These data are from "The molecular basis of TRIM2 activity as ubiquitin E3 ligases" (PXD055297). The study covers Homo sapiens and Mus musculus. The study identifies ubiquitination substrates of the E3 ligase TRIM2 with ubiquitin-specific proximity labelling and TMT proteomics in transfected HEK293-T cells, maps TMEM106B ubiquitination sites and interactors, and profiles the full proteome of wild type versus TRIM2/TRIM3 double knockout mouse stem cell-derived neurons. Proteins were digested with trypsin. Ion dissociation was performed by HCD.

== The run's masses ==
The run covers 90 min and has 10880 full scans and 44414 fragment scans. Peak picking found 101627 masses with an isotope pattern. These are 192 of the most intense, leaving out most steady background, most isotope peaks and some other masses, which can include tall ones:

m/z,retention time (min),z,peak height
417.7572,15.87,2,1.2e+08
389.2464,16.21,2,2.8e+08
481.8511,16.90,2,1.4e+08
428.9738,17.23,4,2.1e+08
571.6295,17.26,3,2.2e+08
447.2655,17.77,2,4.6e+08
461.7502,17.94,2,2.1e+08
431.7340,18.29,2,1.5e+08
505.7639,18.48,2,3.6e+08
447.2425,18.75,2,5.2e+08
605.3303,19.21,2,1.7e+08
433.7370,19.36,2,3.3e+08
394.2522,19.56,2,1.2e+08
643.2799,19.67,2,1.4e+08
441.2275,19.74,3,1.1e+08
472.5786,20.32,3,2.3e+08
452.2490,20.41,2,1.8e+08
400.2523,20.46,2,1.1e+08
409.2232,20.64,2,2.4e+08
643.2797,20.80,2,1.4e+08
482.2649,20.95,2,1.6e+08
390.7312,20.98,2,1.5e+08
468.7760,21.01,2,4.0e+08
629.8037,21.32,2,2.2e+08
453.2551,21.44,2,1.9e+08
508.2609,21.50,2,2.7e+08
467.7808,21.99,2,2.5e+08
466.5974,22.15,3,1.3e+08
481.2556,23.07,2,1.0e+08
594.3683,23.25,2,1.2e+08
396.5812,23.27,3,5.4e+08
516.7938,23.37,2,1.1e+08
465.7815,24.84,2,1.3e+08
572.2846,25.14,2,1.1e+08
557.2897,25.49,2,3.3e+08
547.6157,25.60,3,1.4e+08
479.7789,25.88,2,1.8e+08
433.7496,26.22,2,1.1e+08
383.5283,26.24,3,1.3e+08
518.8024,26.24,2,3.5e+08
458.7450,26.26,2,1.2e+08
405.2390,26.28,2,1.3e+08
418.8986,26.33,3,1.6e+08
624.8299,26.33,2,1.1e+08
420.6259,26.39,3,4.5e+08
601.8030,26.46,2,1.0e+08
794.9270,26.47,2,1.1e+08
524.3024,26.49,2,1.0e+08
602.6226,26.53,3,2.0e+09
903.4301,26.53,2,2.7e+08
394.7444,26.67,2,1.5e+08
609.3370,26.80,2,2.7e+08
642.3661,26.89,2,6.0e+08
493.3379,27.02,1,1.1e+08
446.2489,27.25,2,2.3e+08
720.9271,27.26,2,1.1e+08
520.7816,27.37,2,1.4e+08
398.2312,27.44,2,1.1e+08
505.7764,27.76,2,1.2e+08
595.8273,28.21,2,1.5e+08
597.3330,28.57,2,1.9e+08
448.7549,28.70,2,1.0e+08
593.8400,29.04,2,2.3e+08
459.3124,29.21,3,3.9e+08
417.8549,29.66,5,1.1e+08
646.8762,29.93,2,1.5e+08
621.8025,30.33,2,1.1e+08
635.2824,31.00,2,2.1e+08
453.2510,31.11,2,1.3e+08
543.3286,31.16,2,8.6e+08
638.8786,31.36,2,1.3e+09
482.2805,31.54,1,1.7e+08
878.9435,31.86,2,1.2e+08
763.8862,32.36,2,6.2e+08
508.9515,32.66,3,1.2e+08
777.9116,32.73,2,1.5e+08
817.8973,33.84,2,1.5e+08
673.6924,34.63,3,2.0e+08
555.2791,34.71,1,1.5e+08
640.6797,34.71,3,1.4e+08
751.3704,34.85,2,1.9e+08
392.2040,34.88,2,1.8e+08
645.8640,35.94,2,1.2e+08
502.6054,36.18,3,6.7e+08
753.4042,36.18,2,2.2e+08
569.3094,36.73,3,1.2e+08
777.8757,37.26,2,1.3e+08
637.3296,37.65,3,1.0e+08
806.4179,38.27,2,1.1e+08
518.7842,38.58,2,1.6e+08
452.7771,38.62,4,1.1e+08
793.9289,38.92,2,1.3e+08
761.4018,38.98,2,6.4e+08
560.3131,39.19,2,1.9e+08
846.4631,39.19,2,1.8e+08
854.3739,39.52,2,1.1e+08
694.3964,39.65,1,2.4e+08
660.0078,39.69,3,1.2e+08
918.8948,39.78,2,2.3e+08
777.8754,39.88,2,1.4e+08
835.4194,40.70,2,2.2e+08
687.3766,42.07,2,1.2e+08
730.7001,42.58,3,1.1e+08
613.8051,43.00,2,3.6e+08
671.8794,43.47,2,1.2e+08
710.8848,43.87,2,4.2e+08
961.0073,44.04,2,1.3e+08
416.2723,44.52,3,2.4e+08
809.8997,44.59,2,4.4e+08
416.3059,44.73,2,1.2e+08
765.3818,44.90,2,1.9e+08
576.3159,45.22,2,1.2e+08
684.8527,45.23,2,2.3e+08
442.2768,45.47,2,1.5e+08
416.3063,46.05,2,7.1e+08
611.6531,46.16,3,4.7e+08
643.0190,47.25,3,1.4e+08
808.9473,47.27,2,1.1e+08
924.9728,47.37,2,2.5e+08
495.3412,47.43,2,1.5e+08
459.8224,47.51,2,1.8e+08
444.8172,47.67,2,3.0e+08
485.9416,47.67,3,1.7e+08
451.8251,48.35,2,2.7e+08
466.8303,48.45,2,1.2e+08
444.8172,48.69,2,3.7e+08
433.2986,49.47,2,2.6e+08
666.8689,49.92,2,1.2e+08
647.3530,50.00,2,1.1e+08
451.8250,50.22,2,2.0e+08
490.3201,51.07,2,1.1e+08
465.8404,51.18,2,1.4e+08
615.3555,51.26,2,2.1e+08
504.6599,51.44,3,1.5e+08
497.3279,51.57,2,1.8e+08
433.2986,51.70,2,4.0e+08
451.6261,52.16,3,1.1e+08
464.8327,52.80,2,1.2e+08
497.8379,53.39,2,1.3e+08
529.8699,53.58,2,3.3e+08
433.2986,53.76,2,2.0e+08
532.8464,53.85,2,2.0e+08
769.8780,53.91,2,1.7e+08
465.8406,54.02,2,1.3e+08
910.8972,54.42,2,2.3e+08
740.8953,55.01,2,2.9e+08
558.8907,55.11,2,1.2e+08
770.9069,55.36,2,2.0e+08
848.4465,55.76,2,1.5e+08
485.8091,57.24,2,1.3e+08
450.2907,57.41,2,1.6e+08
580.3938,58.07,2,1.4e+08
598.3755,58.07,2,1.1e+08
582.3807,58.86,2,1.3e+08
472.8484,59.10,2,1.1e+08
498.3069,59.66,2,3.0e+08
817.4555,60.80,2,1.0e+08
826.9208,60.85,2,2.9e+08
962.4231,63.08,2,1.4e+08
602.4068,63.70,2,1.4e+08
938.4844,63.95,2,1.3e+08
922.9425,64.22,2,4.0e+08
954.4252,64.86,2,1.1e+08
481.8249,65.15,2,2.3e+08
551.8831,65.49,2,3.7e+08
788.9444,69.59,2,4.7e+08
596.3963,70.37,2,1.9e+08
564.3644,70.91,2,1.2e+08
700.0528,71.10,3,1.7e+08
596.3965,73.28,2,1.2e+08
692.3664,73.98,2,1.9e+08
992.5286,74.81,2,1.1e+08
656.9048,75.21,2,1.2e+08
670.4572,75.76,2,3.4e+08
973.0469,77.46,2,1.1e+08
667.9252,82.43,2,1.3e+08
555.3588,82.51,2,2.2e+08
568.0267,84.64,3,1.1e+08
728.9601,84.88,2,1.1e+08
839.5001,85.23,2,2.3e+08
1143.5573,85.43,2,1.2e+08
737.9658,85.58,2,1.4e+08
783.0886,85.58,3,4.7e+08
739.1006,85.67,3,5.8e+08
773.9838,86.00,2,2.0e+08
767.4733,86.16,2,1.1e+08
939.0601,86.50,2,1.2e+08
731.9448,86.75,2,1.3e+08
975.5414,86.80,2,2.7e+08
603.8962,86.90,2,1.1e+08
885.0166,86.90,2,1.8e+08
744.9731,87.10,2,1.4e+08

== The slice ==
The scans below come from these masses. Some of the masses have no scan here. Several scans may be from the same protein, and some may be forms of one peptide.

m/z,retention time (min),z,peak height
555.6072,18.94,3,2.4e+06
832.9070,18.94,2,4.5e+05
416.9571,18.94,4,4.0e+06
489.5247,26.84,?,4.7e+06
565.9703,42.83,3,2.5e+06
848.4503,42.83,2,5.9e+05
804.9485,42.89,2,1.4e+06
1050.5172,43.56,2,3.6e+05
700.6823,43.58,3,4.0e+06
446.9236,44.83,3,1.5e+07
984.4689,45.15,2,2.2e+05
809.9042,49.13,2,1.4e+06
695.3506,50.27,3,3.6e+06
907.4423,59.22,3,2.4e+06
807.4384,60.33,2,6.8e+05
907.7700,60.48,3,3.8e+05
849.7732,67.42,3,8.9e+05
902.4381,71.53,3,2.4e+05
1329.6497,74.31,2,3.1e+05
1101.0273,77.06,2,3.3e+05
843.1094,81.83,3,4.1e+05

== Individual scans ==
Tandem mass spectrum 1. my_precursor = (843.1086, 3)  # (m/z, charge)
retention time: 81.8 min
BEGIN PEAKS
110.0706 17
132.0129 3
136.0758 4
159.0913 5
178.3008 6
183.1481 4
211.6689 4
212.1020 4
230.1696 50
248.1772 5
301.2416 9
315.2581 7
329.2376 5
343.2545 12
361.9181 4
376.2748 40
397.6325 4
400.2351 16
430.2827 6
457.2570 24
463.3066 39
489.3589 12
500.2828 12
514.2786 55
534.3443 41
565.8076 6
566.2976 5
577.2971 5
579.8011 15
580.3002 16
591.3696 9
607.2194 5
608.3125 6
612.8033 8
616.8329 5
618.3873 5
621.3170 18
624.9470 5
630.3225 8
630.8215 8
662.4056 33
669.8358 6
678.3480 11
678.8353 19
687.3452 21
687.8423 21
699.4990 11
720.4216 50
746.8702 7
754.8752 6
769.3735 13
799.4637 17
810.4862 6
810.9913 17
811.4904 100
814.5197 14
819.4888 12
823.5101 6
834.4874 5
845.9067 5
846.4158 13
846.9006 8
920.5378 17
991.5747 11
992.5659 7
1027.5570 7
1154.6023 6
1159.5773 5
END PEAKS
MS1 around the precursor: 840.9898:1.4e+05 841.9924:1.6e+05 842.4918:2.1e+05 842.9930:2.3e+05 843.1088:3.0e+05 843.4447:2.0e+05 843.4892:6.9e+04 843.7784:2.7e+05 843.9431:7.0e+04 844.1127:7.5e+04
Suggested sequence: [TMT6plex]-LFTAHNNMTNYATVWASK[TMT6plex]
Conf.: secure, 99%
Marked peaks:
514.2786 → b7++
720.4216 → y4+
230.1696 → cleaved tag
534.3443 → y3+
376.2748 → y1+
463.3066 → y2+
662.4056 → b4+
457.2570 → b6++
687.8423 → b10++ iso1
687.3452 → b10++
678.8353 → b10-NH3++
621.3170 → b9-H2O++
799.4637 → b5+
920.5378 → y6+
110.0706 → immonium H
580.3002 → b8++ iso1
400.2351 → b5++
579.8011 → b8++
343.2545 → b1+
819.4888 → y5+
991.5747 → y7+
591.3696 → b3+
630.8215 → b9++ iso1
630.3225 → b9++
1027.5570 → b7+
315.2581 → a1+
159.0913 → immonium W
845.9067 → b13-H2O++
136.0758 → immonium Y

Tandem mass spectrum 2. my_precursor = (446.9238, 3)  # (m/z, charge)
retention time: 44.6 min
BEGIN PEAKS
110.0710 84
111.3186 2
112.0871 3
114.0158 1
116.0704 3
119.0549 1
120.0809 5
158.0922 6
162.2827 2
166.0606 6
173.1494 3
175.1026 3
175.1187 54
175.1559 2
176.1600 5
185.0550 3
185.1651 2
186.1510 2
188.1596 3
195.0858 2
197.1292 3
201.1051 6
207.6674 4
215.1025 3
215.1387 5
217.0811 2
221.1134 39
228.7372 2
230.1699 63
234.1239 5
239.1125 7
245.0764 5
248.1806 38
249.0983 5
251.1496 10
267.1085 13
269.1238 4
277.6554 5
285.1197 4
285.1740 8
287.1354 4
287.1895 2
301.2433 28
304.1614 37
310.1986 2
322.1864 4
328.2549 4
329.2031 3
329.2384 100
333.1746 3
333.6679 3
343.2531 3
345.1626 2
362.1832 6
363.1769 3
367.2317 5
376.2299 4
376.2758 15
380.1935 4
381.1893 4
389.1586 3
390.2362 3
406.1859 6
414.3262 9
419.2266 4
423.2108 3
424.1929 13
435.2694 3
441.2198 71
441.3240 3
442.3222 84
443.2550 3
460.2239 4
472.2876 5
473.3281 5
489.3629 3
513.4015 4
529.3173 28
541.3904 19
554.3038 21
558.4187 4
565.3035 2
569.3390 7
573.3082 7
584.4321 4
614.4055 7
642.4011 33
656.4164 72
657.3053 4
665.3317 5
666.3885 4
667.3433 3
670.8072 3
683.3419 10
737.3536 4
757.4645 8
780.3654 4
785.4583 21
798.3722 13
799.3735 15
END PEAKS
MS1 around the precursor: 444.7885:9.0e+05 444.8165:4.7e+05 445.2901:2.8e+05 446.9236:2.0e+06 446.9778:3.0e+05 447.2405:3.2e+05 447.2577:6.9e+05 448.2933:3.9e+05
Suggested sequence: [TMT6plex]-VIVDEIHER
Conf.: secure, 99%
Marked peaks:
329.2384 → b1+
110.0710 → immonium H
442.3222 → b2+
656.4164 → b4+
441.2198 → y3+
230.1699 → cleaved tag
175.1187 → y1+
221.1134 → y3++
304.1614 → y2+
301.2433 → a1+
554.3038 → y4+
785.4583 → b5+
541.3904 → b3+
267.1085 → int. HE
798.3722 → y6+
424.1929 → y3-NH3+
251.1496 → int. IH
683.3419 → y5+
414.3262 → a2+
757.4645 → a5+
239.1125 → int. HE-CO
362.1832 → int. EIH-H2O
158.0922 → y1-NH3+
249.0983 → int. HE-H2O
277.6554 → y4++
665.3317 → y5-H2O+
245.0764 → int. DE
380.1935 → int. EIH
287.1354 → y2-NH3+
780.3654 → y6-H2O+
423.2108 → y3-H2O+
215.1025 → int. VD
112.0871 → immonium R-NH3
333.1746 → y5-H2O++
217.0811 → int. DE-CO

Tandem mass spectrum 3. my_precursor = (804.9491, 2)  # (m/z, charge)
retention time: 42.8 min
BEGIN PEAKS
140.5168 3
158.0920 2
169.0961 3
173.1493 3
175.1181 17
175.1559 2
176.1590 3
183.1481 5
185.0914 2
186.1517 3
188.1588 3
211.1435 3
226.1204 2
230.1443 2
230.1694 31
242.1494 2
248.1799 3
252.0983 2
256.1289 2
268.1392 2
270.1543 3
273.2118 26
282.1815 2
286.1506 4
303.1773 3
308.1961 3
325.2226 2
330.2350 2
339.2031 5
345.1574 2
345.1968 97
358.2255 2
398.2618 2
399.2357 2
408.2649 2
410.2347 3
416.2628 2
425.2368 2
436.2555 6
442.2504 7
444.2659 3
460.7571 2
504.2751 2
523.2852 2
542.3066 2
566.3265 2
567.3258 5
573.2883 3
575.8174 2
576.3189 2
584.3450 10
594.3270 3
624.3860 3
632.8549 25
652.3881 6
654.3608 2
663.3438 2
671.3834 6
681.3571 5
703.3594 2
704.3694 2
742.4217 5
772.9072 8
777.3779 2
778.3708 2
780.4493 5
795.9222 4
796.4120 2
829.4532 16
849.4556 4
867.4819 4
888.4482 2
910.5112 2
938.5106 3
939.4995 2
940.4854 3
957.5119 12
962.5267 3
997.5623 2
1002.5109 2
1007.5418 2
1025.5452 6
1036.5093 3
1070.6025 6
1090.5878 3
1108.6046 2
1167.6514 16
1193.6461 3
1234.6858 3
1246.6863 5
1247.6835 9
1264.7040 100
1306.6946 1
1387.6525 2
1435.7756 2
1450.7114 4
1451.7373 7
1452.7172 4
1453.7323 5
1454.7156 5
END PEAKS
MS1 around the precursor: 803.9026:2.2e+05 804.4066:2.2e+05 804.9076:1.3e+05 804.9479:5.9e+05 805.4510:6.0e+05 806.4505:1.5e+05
Suggested sequence: [TMT6plex]-DPPLQSASPALQR
Conf.: secure, 99%
Marked peaks:
1264.7040 → y12+
345.1968 → b1+
230.1694 → cleaved tag
632.8549 → y12++
175.1181 → y1+
1167.6514 → y11+
829.4532 → y8+
957.5119 → y9+
584.3450 → y5+
1247.6835 → y12-NH3+
442.2504 → b2+
1070.6025 → y10+
1025.5452 → b8+
436.2555 → int. PPLQ
671.3834 → y6+
652.3881 → b4+
567.3258 → y5-NH3+
183.1481 → int. PL-CO
780.4493 → b5+
1246.6863 → y12-H2O+
742.4217 → y7+
339.2031 → int. PLQ
286.1506 → y2-NH3+
867.4819 → b6+
211.1435 → int. PL
169.0961 → int. PA
940.4854 → y9-NH3+
303.1773 → y2+
308.1961 → int. PPL
1193.6461 → b10+
594.3270 → int. PPLQSA
938.5106 → b7+
523.2852 → int. PPLQS
242.1494 → int. LQ
1007.5418 → b8-H2O+
158.0920 → y1-NH3+
399.2357 → y3-NH3+
654.3608 → y6-NH3+
256.1289 → int. ASP
282.1815 → int. PAL
576.3189 → y11-NH3++ iso1
185.0914 → int. SP
939.4995 → y9-H2O+
575.8174 → y11-NH3++
416.2628 → y3+

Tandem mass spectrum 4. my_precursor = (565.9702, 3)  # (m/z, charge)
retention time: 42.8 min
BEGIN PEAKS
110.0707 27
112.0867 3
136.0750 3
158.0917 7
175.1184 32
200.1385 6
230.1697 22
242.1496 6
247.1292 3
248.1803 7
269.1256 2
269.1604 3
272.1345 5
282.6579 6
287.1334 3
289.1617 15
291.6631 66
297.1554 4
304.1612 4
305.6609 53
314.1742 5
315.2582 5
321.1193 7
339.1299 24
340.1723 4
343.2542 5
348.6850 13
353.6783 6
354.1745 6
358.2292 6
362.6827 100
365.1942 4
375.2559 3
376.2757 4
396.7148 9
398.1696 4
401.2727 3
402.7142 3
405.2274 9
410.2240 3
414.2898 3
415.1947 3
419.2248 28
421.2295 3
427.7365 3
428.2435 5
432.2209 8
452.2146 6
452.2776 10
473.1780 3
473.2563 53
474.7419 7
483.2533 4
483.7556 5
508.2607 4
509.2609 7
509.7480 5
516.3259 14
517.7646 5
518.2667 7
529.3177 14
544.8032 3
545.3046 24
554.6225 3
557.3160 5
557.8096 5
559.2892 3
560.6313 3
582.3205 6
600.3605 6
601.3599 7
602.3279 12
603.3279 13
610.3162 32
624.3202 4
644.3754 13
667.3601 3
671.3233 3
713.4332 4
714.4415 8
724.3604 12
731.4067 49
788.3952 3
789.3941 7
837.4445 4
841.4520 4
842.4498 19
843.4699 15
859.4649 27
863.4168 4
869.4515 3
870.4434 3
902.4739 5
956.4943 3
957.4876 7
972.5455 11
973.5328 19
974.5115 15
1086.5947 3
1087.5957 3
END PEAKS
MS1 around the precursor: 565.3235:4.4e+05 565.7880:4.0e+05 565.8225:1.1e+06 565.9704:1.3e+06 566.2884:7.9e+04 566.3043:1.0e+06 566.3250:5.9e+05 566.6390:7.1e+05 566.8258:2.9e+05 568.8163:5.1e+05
Suggested sequence: [TMT6plex]-QDHNLQSVLQER
Conf.: secure, 99%
Marked peaks:
362.6827 → b4++
473.2563 → b2+
305.6609 → b3++
731.4067 → y6+
610.3162 → b3+
175.1184 → y1+
419.2248 → b5++
859.4649 → y7+
110.0707 → immonium H
545.3046 → y4+
230.1697 → cleaved tag
644.3754 → y5+
603.3279 → y10-H2O++
724.3604 → b4+
972.5455 → y8+
432.2209 → y3+
474.7419 → b6-NH3++
158.0917 → y1-NH3+
358.2292 → b1+
242.1496 → int. LQ
353.6783 → b4-H2O++
582.3205 → a3+
314.1742 → y5-NH3++
483.7556 → b6++ iso1
517.7646 → b7-H2O++
841.4520 → y7-H2O+
483.2533 → b6++
304.1612 → y2+
837.4445 → b5+
365.1942 → int. HNL
1087.5957 → y9+ iso1
415.1947 → y3-NH3+
410.2240 → b5-H2O++
421.2295 → y7-H2O++
1086.5947 → y9+
287.1334 → y2-NH3+
112.0867 → immonium R-NH3

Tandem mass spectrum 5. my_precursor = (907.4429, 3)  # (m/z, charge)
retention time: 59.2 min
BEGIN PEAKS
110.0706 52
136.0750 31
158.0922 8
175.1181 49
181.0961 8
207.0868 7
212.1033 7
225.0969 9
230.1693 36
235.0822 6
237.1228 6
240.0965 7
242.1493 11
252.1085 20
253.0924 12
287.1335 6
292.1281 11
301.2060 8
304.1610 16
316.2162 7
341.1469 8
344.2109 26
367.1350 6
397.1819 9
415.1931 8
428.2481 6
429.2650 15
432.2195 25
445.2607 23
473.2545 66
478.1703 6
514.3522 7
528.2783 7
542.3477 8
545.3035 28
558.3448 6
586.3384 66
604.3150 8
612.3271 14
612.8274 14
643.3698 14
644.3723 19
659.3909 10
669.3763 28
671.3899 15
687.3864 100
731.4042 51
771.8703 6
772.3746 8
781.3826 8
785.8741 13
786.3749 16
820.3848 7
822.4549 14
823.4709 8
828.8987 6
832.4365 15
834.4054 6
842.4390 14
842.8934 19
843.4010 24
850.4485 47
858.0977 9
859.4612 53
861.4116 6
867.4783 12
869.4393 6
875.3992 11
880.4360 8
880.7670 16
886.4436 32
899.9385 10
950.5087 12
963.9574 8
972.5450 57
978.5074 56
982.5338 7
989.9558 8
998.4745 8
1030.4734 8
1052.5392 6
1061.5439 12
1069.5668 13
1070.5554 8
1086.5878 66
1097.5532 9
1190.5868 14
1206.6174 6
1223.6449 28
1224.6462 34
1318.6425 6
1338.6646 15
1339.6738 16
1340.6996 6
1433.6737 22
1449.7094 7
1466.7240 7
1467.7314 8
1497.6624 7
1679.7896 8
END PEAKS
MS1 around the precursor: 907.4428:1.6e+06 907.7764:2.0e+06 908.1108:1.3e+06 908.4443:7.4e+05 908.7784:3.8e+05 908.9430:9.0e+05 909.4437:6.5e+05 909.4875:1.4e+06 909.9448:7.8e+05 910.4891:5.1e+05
Compared with scan 4, this peptide measures about 1024.42 Da heavier. Shared peaks include that scan's y2+, y3+, y4+, y5+, y6+, y7+, y8+ and y9+. Shifted by that mass: that scan's b2+ to 1497.6624 (b10+ here).
Suggested sequence: [TMT6plex]-NELTYQM[Oxidation]EQDHNLQSVLQER
Conf.: secure, 99%
Marked peaks:
687.3864 → b4+
473.2545 → b2+
586.3384 → b3+
1086.5878 → y9+
972.5450 → y8+
978.5074 → b6+
859.4612 → y7+
110.0706 → immonium H
731.4042 → y6+
175.1181 → y1+
850.4485 → b5+
230.1693 → cleaved tag
1224.6462 → y10+ iso1
136.0750 → immonium Y
1223.6449 → y10+
669.3763 → b4-H2O+
545.3035 → y4+
344.2109 → b1+
432.2195 → y3+
445.2607 → a2+
1433.6737 → b10-CH4SO+
252.1085 → int. HN
644.3723 → y5+
1339.6738 → y11+ iso1
304.1610 → y2+
832.4365 → b5-H2O+
1338.6646 → y11+
822.4549 → a5+
612.8274 → y10++ iso1
612.3271 → y10++
1190.5868 → b8-CH4SO+
842.4390 → y7-NH3+
1069.5668 → y9-NH3+
950.5087 → a6+
1061.5439 → b7-CH4SO+
253.0924 → int. DH
292.1281 → int. YQ
242.1493 → int. LQ
659.3909 → a4+
225.0969 → int. DH-CO
158.0922 → y1-NH3+
415.1931 → y3-NH3+
1467.7314 → y12+ iso1
528.2783 → y4-NH3+
1449.7094 → y12-NH3+
1497.6624 → b10+
316.2162 → a1+
1466.7240 → y12+
1206.6174 → y10-NH3+
428.2481 → int. LQSV
367.1350 → int. DHN
287.1335 → y2-NH3+
558.3448 → a3+
1318.6425 → b9-CH4SO+

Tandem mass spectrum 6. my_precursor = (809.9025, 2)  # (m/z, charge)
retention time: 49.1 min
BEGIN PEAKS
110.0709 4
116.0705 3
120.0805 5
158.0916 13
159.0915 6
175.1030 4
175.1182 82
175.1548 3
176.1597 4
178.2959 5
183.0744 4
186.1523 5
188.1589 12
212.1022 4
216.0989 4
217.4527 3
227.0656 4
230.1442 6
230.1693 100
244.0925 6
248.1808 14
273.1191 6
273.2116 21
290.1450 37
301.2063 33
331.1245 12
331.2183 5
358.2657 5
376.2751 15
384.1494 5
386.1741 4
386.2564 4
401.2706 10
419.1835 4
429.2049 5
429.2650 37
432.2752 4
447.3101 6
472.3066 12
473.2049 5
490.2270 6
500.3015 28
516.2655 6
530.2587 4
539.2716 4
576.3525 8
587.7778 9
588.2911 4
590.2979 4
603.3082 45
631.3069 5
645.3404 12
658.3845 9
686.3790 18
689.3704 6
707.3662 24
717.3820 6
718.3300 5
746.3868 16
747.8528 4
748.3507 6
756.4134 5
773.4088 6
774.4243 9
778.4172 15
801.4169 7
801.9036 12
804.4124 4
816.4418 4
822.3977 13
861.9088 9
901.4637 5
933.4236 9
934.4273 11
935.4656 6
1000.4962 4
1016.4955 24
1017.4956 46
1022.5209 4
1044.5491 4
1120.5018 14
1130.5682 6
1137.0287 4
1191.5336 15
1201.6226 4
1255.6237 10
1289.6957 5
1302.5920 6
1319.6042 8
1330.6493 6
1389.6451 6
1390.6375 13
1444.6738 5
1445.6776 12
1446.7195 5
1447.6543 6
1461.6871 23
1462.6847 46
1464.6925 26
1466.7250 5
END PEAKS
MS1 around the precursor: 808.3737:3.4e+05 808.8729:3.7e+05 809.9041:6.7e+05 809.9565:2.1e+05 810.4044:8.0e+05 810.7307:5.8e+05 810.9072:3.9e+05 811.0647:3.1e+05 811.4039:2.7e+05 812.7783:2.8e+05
Suggested sequence: [TMT6plex]-AQAWSQDIAEDR
Conf.: secure, 99%
Marked peaks:
230.1693 → cleaved tag
175.1182 → y1+
603.3082 → y5+
429.2650 → b2+
290.1450 → y2+
301.2063 → b1+
500.3015 → b3+
1016.4955 → b7+
273.2116 → a1+
686.3790 → b4+
158.0916 → y1-NH3+
472.3066 → a3+
331.1245 → int. SQD
401.2706 → a2+
933.4236 → y8+
658.3845 → a4+
159.0915 → immonium W
773.4088 → b5+
273.1191 → y2-NH3+
490.2270 → y4+
718.3300 → y6+
1444.6738 → b11+
901.4637 → b6+
419.1835 → y3+

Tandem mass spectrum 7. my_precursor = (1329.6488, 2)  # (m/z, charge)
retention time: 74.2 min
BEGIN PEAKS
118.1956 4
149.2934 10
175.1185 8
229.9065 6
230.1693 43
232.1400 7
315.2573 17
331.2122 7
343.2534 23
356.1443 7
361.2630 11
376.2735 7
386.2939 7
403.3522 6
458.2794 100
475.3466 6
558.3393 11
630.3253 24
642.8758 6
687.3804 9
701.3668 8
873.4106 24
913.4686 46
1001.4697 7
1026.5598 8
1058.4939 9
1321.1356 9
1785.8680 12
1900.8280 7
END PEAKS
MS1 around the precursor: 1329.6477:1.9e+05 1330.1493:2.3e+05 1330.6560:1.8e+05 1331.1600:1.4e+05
Suggested sequence: [TMT6plex]-LN[Deamidated]GDAGDQGAQNNFIPEELNVGR
Conf.: secure, 99%
Marked peaks:
458.2794 → b2+
913.4686 → y8+
230.1693 → cleaved tag
873.4106 → b7+
630.3253 → b4+
343.2534 → b1+
315.2573 → a1+
1785.8680 → y16+
558.3393 → y5+
687.3804 → y6+
1321.1356 → precursor-NH3++
1058.4939 → b9+
175.1185 → y1+
1026.5598 → y9+
701.3668 → b5+
1001.4697 → b8+
232.1400 → y2+
331.2122 → y3+
356.1443 → int. PEE

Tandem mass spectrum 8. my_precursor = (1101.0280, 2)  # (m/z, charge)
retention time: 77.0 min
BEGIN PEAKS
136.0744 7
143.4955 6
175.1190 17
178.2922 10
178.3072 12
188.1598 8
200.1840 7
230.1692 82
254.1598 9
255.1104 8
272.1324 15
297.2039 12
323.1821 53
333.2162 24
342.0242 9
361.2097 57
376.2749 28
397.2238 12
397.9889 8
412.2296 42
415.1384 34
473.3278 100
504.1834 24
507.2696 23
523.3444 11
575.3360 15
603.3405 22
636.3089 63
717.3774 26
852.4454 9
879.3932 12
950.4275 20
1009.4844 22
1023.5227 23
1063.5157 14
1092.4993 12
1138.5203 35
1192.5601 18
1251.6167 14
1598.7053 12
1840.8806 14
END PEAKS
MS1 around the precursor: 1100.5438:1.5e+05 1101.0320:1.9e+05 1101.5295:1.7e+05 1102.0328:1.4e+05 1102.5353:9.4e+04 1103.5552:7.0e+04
Suggested sequence: [TMT6plex]-MLENYEEIAAGDEGQFR
Conf.: probable, 90%
Marked peaks:
230.1692 → cleaved tag
636.3089 → y5+
361.2097 → b1+
1138.5203 → b7+
717.3774 → b4+
333.2162 → a1+
507.2696 → y4+
603.3405 → b3+
1009.4844 → b6+
950.4275 → y9+
1192.5601 → y11+
175.1190 → y1+
575.3360 → a3+
1063.5157 → y10+
1251.6167 → b8+
1598.7053 → y14+
1092.4993 → precursor-NH3++
879.3932 → y8+
136.0744 → immonium Y

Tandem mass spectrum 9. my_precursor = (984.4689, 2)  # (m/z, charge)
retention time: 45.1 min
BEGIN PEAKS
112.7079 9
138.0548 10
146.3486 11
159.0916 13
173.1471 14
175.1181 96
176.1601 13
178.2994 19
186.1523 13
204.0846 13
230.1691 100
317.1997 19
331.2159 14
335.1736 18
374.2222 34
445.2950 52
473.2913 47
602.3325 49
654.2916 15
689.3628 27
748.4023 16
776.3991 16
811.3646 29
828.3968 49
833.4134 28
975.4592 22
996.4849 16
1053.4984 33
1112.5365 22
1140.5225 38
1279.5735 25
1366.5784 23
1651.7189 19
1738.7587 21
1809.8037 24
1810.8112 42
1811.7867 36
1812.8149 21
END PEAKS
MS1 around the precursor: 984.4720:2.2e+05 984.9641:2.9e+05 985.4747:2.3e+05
Suggested sequence: [TMT6plex]-SGVESSGYGSPGPTWDR
Conf.: secure, 99%
Marked peaks:
230.1691 → cleaved tag
175.1181 → y1+
445.2950 → a3+
602.3325 → b4+
828.3968 → y7+
473.2913 → b3+
1140.5225 → b10+
374.2222 → b2+
1053.4984 → b9+
811.3646 → y7-NH3+
833.4134 → b7+
689.3628 → b5+
1279.5735 → y12+
1366.5784 → y13+
975.4592 → precursor-H2O++
1112.5365 → a10+
317.1997 → b1+
1651.7189 → y16+
748.4023 → a6+
776.3991 → b6+
996.4849 → b8+
159.0916 → immonium W

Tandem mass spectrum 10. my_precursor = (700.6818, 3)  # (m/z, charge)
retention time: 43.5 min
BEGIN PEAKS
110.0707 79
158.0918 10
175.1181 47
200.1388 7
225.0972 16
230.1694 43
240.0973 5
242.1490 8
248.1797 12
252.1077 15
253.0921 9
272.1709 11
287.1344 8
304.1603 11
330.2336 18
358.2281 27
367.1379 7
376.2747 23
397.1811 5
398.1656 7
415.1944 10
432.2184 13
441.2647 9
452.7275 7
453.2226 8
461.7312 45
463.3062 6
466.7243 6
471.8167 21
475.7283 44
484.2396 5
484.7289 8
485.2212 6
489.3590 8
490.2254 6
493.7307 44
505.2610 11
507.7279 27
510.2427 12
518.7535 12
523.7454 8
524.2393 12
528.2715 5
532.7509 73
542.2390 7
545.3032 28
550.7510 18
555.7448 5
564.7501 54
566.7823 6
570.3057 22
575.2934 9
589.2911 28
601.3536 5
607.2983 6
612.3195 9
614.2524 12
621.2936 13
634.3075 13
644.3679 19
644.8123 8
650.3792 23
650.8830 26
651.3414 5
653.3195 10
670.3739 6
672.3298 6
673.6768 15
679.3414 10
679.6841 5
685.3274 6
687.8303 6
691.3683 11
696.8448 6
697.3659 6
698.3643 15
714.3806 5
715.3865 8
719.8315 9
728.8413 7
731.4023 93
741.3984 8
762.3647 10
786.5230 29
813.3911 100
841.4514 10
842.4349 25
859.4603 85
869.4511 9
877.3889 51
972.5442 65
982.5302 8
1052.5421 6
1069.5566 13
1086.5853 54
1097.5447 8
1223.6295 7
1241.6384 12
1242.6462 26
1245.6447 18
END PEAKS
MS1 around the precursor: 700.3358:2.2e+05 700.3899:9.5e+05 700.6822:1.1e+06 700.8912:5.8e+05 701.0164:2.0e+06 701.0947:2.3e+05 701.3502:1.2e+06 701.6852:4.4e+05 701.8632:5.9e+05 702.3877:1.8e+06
Compared with scan 5, this peptide measures about 620.28 Da lighter. Recurring here: that scan's y3+, y4+, y5+, y6+, y7+, y8+, y9+ and y10++. Moved by the same mass: scan 5's b6+ to 358.2281 (b1+ here), b10+ to 877.3889 (b5+ here).
Suggested sequence: [TMT6plex]-QM[Oxidation]EQDHNLQSVLQER
Conf.: secure, 99%
Marked peaks:
813.3911 → b5-CH4SO+
731.4023 → y6+
859.4603 → y7+
110.0707 → immonium H
972.5442 → y8+
1086.5853 → y9+
564.7501 → b7++
877.3889 → b5+
175.1181 → y1+
230.1694 → cleaved tag
545.3032 → y4+
507.7279 → b6++
358.2281 → b1+
842.4349 → y7-NH3+
570.3057 → b3-CH4SO+
644.3679 → y5+
330.2336 → a1+
225.0972 → int. DH-CO
698.3643 → b4-CH4SO+
252.1077 → int. HN
432.2184 → y3+
634.3075 → b3+
1069.5566 → y9-NH3+
621.2936 → b8++
304.1603 → y2+
505.2610 → b2+
841.4514 → y7-H2O+
158.0918 → y1-NH3+
415.1944 → y3-NH3+
762.3647 → b4+
612.3195 → y10++
253.0921 → int. DH
719.8315 → b10-H2O++
441.2647 → b2-CH4SO+
242.1490 → int. LQ
287.1344 → y2-NH3+
728.8413 → b10++
367.1379 → int. DHN
685.3274 → b9++
528.2715 → y4-NH3+
714.3806 → y6-NH3+
555.7448 → b7-H2O++

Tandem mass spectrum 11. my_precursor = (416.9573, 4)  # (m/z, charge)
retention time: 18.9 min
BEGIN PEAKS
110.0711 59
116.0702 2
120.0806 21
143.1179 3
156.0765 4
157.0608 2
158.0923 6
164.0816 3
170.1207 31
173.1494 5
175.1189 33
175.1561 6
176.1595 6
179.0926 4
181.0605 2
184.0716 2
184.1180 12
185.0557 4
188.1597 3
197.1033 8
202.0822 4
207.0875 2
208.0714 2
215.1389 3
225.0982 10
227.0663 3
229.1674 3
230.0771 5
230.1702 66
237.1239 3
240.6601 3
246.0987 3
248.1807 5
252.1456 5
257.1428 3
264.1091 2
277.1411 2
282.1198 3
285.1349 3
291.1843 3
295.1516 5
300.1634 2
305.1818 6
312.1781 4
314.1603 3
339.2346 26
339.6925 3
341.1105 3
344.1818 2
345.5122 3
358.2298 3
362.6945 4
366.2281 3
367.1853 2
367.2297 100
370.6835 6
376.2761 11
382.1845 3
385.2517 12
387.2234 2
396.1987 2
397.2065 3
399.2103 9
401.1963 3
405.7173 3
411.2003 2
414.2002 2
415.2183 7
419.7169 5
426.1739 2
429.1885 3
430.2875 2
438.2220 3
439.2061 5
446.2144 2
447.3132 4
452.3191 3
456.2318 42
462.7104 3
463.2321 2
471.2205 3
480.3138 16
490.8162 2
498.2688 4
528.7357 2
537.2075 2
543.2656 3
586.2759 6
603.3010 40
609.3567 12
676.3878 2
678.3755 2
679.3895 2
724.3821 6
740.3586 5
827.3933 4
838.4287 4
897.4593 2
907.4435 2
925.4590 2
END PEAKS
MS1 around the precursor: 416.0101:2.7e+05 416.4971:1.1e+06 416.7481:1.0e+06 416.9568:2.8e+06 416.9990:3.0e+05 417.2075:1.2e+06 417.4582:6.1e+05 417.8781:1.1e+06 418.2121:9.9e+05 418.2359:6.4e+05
Suggested sequence: [TMT6plex]-HLEN[Deamidated]NSHFGSHR
Conf.: secure, 98%
Marked peaks:
367.2297 → b1+
230.1702 → cleaved tag
110.0711 → immonium H
456.2318 → y4+
603.3010 → y5+
175.1189 → y1+
339.2346 → a1+
120.0806 → immonium F
480.3138 → b2+
184.1180 → b1++
609.3567 → b3+
225.0982 → int. SH
399.2103 → y3+
197.1033 → int. SH-CO
724.3821 → b4+
158.0923 → y1-NH3+
370.6835 → y6++
305.1818 → b3++
586.2759 → y5-NH3+
295.1516 → y2-NH3+
439.2061 → y4-NH3+
419.7169 → b5++
740.3586 → y6+
230.0771 → int. N[Deamidated]N
362.6945 → b4++
838.4287 → b5+
312.1781 → y2+
202.0822 → int. NS
827.3933 → y7+
452.3191 → a2+
282.1198 → int. GSH
240.6601 → b2++
438.2220 → y4-H2O+
429.1885 → int. SHFG
285.1349 → int. HF
462.7104 → y8-NH3++
471.2205 → y8++
382.1845 → y3-NH3+
207.0875 → int. SH-H2O
184.0716 → int. NS-H2O
528.7357 → y9++
264.1091 → int. GSH-H2O
414.2002 → y7++
907.4435 → b6-H2O+
897.4593 → a6+
411.2003 → b5-NH3++
925.4590 → b6+
463.2321 → b6++

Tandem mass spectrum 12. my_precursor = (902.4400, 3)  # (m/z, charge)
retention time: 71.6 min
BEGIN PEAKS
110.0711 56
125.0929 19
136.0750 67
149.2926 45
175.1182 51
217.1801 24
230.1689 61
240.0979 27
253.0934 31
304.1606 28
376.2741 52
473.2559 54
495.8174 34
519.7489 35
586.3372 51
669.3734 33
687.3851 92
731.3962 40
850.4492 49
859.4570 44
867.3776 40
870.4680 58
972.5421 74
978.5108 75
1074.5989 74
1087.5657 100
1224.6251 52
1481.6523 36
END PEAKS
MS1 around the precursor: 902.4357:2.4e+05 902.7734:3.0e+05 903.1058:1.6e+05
Compared with scan 5, the neutral mass is about 15.01 Da lighter. Shared peaks include scan 5's b4+, b5+, b6+, y1+, y2+, y6+, y7+ and y8+.
Suggested sequence: [TMT6plex]-NELTYQMEQDHN[Deamidated]LQSVLQER
Conf.: secure, 99%
Marked peaks:
1087.5657 → y9+
687.3851 → b4+
978.5108 → b6+
972.5421 → y8+
136.0750 → immonium Y
230.1689 → cleaved tag
110.0711 → immonium H
473.2559 → b2+
1224.6251 → y10+
175.1182 → y1+
586.3372 → b3+
850.4492 → b5+
859.4570 → y7+
731.3962 → y6+
867.3776 → b12++
1481.6523 → b10+
669.3734 → b4-H2O+
253.0934 → int. DH
304.1606 → y2+

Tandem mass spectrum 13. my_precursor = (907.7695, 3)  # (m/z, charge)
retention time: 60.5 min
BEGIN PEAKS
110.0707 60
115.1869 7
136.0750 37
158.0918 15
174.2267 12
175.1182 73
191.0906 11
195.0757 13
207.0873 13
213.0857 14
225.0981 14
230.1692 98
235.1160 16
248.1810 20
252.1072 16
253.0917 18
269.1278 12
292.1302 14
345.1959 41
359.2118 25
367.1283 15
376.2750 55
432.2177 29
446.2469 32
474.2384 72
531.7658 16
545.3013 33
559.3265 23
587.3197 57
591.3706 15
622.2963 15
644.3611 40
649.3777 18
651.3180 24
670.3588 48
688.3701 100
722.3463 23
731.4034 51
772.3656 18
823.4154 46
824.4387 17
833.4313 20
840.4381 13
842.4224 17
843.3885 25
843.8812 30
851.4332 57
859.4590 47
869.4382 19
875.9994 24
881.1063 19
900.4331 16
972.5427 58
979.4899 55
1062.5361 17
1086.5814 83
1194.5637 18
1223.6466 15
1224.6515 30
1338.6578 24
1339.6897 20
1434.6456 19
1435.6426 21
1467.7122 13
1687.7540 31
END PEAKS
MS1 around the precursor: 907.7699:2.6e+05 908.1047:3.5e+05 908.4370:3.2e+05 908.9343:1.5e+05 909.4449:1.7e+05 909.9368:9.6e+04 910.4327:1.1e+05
Against scan 5, the neutral mass is about 0.98 Da heavier. Shared peaks include that scan's y4+, y5+, y6+, y7+, y8+, y9+, y10+ and y11+. Shifted by that mass: that scan's b1+ to 345.1959, b2+ to 474.2384, b3+ to 587.3197, b4+ to 688.3701, b5+ to 851.4332.
Suggested sequence: [TMT6plex]-N[Deamidated]ELTYQM[Oxidation]EQDHNLQSVLQER
Conf.: secure, 99%
Marked peaks:
688.3701 → b4+
230.1692 → cleaved tag
1086.5814 → y9+
175.1182 → y1+
474.2384 → b2+
110.0707 → immonium H
972.5427 → y8+
851.4332 → b5+
587.3197 → b3+
979.4899 → b6+
731.4034 → y6+
670.3588 → b4-H2O+
859.4590 → y7+
345.1959 → b1+
644.3611 → y5+
136.0750 → immonium Y
545.3013 → y4+
446.2469 → a2+
432.2177 → y3+
1338.6578 → y11+
559.3265 → a3+
1435.6426 → b10-CH4SO+ iso1
833.4313 → b5-H2O+
1434.6456 → b10-CH4SO+
253.0917 → int. DH
842.4224 → y7-NH3+
252.1072 → int. HN
1223.6466 → y10+
158.0918 → y1-NH3+
225.0981 → int. DH-CO
292.1302 → int. YQ

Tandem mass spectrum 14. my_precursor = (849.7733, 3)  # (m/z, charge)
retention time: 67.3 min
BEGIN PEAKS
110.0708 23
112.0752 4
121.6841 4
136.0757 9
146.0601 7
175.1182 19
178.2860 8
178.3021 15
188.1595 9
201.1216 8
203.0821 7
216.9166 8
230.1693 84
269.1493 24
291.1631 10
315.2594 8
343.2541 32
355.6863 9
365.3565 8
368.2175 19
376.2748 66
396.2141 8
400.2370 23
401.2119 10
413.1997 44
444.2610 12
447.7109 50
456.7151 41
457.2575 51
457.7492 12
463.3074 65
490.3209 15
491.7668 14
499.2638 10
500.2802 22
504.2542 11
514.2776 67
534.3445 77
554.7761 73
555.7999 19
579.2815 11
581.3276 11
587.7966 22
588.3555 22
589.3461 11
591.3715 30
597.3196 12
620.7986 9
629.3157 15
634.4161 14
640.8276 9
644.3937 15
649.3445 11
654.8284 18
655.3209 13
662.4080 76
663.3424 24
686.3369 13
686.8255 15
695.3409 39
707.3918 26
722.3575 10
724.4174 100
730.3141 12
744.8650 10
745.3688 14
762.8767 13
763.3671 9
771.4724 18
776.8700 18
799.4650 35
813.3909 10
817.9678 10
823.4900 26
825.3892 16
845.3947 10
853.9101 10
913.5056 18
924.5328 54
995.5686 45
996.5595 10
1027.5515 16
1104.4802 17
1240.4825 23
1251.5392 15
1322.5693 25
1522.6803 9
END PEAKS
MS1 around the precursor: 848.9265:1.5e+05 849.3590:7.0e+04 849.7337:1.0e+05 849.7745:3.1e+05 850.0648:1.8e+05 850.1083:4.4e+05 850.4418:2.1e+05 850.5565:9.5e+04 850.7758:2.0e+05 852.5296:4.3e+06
Relative to scan 1, the neutral mass is about 19.99 Da heavier. Shared peaks include that scan's b5+, b5++, b6++, b7+, b7++, y1+, y2+ and y3+.
Suggested sequence: [TMT6plex]-LFTAHNNM[Oxidation]TNYATVW[Trp->Kynurenin]ASK[TMT6plex]
Conf.: probable, 90%
Marked peaks:
724.4174 → y4+
230.1693 → cleaved tag
534.3445 → y3+
662.4080 → b4+
514.2776 → b7++
376.2748 → y1+
463.3074 → y2+
924.5328 → y6+
457.2575 → b6++
995.5686 → y7+
695.3409 → b10++
799.4650 → b5+
343.2541 → b1+
591.3715 → b3+
823.4900 → y5+
707.3918 → y4-NH3+
400.2370 → b5++
110.0708 → immonium H
587.7966 → b8++
776.8700 → b11++
771.4724 → a5+
913.5056 → b6+
1027.5515 → b7+
490.3209 → b2+
629.3157 → b9-H2O++
644.3937 → b4-H2O+
686.8255 → b10-NH3++
634.4161 → a4+
686.3369 → b10-H2O++
579.2815 → b8-NH3++
853.9101 → b13-H2O++
136.0757 → immonium Y
201.1216 → int. TV
315.2594 → a1+

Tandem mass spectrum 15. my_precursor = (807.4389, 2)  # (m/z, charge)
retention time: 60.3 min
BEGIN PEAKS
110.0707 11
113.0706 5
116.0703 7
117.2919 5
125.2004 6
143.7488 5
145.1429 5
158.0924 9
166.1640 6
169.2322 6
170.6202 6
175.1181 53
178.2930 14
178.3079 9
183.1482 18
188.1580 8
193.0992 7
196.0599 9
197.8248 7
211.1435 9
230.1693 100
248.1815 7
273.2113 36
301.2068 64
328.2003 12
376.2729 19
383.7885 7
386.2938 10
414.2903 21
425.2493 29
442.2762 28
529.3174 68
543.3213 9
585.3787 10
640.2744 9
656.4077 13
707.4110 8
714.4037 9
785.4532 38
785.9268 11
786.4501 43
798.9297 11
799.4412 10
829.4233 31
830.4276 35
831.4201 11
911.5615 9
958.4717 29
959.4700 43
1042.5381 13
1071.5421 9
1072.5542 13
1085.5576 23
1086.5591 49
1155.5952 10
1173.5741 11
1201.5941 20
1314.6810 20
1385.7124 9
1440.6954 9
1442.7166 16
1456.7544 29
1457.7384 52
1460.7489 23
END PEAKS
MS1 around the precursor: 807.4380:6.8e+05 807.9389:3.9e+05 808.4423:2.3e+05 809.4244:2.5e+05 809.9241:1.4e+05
Suggested sequence: [TMT6plex]-ALDANDELTPLGR
Conf.: secure, 99%
Marked peaks:
230.1693 → cleaved tag
529.3174 → b3+
301.2068 → b1+
175.1181 → y1+
785.4532 → y7+
273.2113 → a1+
829.4233 → b6+
425.2493 → y4-NH3+
958.4717 → b7+
442.2762 → y4+
1085.5576 → y10+
414.2903 → b2+
183.1482 → int. PL-CO
656.4077 → y6+
328.2003 → y3-NH3+
798.9297 → precursor-NH3++
386.2938 → a2+
714.4037 → b5+
543.3213 → y5+
211.1435 → int. PL
1071.5421 → b8+
158.0924 → y1-NH3+

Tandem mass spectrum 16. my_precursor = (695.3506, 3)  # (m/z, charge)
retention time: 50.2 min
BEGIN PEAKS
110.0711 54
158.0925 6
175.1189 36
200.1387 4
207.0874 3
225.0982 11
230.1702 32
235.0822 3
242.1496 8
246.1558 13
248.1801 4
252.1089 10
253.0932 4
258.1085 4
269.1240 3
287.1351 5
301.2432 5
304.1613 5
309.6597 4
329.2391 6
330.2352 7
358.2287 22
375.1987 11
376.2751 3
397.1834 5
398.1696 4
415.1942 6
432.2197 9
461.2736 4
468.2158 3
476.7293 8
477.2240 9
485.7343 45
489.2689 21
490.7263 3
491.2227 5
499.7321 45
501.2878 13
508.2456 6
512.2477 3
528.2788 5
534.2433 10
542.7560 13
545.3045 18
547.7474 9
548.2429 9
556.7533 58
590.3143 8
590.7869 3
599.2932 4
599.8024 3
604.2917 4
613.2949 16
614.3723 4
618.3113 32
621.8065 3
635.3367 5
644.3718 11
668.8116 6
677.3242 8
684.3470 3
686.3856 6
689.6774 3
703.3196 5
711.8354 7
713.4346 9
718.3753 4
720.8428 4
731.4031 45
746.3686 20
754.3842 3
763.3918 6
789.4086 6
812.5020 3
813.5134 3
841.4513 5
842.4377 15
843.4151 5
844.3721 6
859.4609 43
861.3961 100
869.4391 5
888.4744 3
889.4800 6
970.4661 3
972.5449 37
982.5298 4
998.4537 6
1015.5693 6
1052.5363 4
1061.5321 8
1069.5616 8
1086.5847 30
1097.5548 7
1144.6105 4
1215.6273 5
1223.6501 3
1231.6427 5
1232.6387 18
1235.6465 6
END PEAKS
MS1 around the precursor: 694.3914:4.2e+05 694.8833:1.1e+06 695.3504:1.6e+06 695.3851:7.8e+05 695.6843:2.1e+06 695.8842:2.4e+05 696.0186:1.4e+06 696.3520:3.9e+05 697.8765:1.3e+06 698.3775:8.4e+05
Against scan 10, the neutral mass is about 15.99 Da lighter. Recurring here: that scan's y2+, y3+, y4+, y5+, y6+, y7+, y8+ and y9+. Shifted by that mass, divided by the ion's charge: that scan's b2+ to 489.2689, b3+ to 618.3113, b4+ to 746.3686, b5+ to 861.3961, b6++ to 499.7321.
Suggested sequence: [TMT6plex]-QMEQDHNLQSVLQER
Conf.: secure, 99%
Marked peaks:
861.3961 → b5+
556.7533 → b7++
110.0711 → immonium H
499.7321 → b6++
731.4031 → y6+
859.4609 → y7+
972.5449 → y8+
175.1189 → y1+
618.3113 → b3+
230.1702 → cleaved tag
1086.5847 → y9+
358.2287 → b1+
489.2689 → b2+
746.3686 → b4+
545.3045 → y4+
613.2949 → b8++
842.4377 → y7-NH3+
644.3718 → y5+
225.0982 → int. DH-CO
252.1089 → int. HN
548.2429 → b7-NH3++
432.2197 → y3+
547.7474 → b7-H2O++
1069.5616 → y9-NH3+
590.3143 → a3+
677.3242 → b9++
242.1496 → int. LQ
711.8354 → b10-H2O++
330.2352 → a1+
158.0925 → y1-NH3+
998.4537 → b6+
668.8116 → b9-NH3++
844.3721 → b5-NH3+
415.1942 → y3-NH3+
841.4513 → y7-H2O+
528.2788 → y4-NH3+
287.1351 → y2-NH3+
304.1613 → y2+
491.2227 → b6-NH3++
253.0932 → int. DH
604.2917 → b8-H2O++
258.1085 → int. EQ
718.3753 → a4+
720.8428 → b10++
461.2736 → a2+
490.7263 → b6-H2O++
1223.6501 → y10+
689.6774 → precursor-NH3+++
970.4661 → a6+

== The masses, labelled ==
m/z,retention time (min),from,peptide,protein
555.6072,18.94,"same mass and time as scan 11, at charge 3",[TMT6plex]-HLEN[Deamidated]NSHFGSHR,Dhx9
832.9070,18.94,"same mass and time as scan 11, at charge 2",[TMT6plex]-HLEN[Deamidated]NSHFGSHR,Dhx9
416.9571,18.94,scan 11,[TMT6plex]-HLEN[Deamidated]NSHFGSHR,Dhx9
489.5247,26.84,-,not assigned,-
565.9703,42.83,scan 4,[TMT6plex]-QDHNLQSVLQER,Dhx9
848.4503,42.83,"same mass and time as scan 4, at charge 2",[TMT6plex]-QDHNLQSVLQER,Dhx9
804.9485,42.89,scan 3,[TMT6plex]-DPPLQSASPALQR,Cul7
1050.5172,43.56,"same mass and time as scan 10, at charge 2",[TMT6plex]-QM[Oxidation]EQDHNLQSVLQER,Dhx9
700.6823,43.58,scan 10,[TMT6plex]-QM[Oxidation]EQDHNLQSVLQER,Dhx9
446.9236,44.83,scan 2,[TMT6plex]-VIVDEIHER,Dhx9
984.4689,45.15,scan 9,[TMT6plex]-SGVESSGYGSPGPTWDR,Dhx9
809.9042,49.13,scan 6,[TMT6plex]-AQAWSQDIAEDR,Cul7
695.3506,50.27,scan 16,[TMT6plex]-QMEQDHNLQSVLQER,Dhx9
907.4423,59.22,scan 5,[TMT6plex]-NELTYQM[Oxidation]EQDHNLQSVLQER,Dhx9
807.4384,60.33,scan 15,[TMT6plex]-ALDANDELTPLGR,Dhx9
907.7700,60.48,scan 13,[TMT6plex]-N[Deamidated]ELTYQM[Oxidation]EQDHNLQSVLQER,Dhx9
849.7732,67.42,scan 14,[TMT6plex]-LFTAHNNM[Oxidation]TNYATVW[Trp->Kynurenin]ASK[TMT6plex],Dhx9
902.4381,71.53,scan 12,[TMT6plex]-NELTYQMEQDHN[Deamidated]LQSVLQER,Dhx9
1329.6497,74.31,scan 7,[TMT6plex]-LN[Deamidated]GDAGDQGAQNNFIPEELNVGR,Cul7
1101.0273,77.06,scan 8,[TMT6plex]-MLENYEEIAAGDEGQFR,Cul7
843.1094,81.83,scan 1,[TMT6plex]-LFTAHNNMTNYATVWASK[TMT6plex],Dhx9

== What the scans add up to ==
- Scans 1, 2, 4, 5, 9, 10, 11, 12, 13, 14, 15 and 16: 8 peptides of ATP-dependent RNA helicase A (Dhx9, O70133). These scans cover residues 127-143, 368-387, 510-518, 671-682, 740-757 and 843-855 of its 1380 residues.
- Scans 3, 6, 7 and 8: 4 peptides of Cullin-7 (Cul7, Q8VE73). These scans cover residues 265-287, 374-390, 590-602 and 972-983 of its 1689 residues.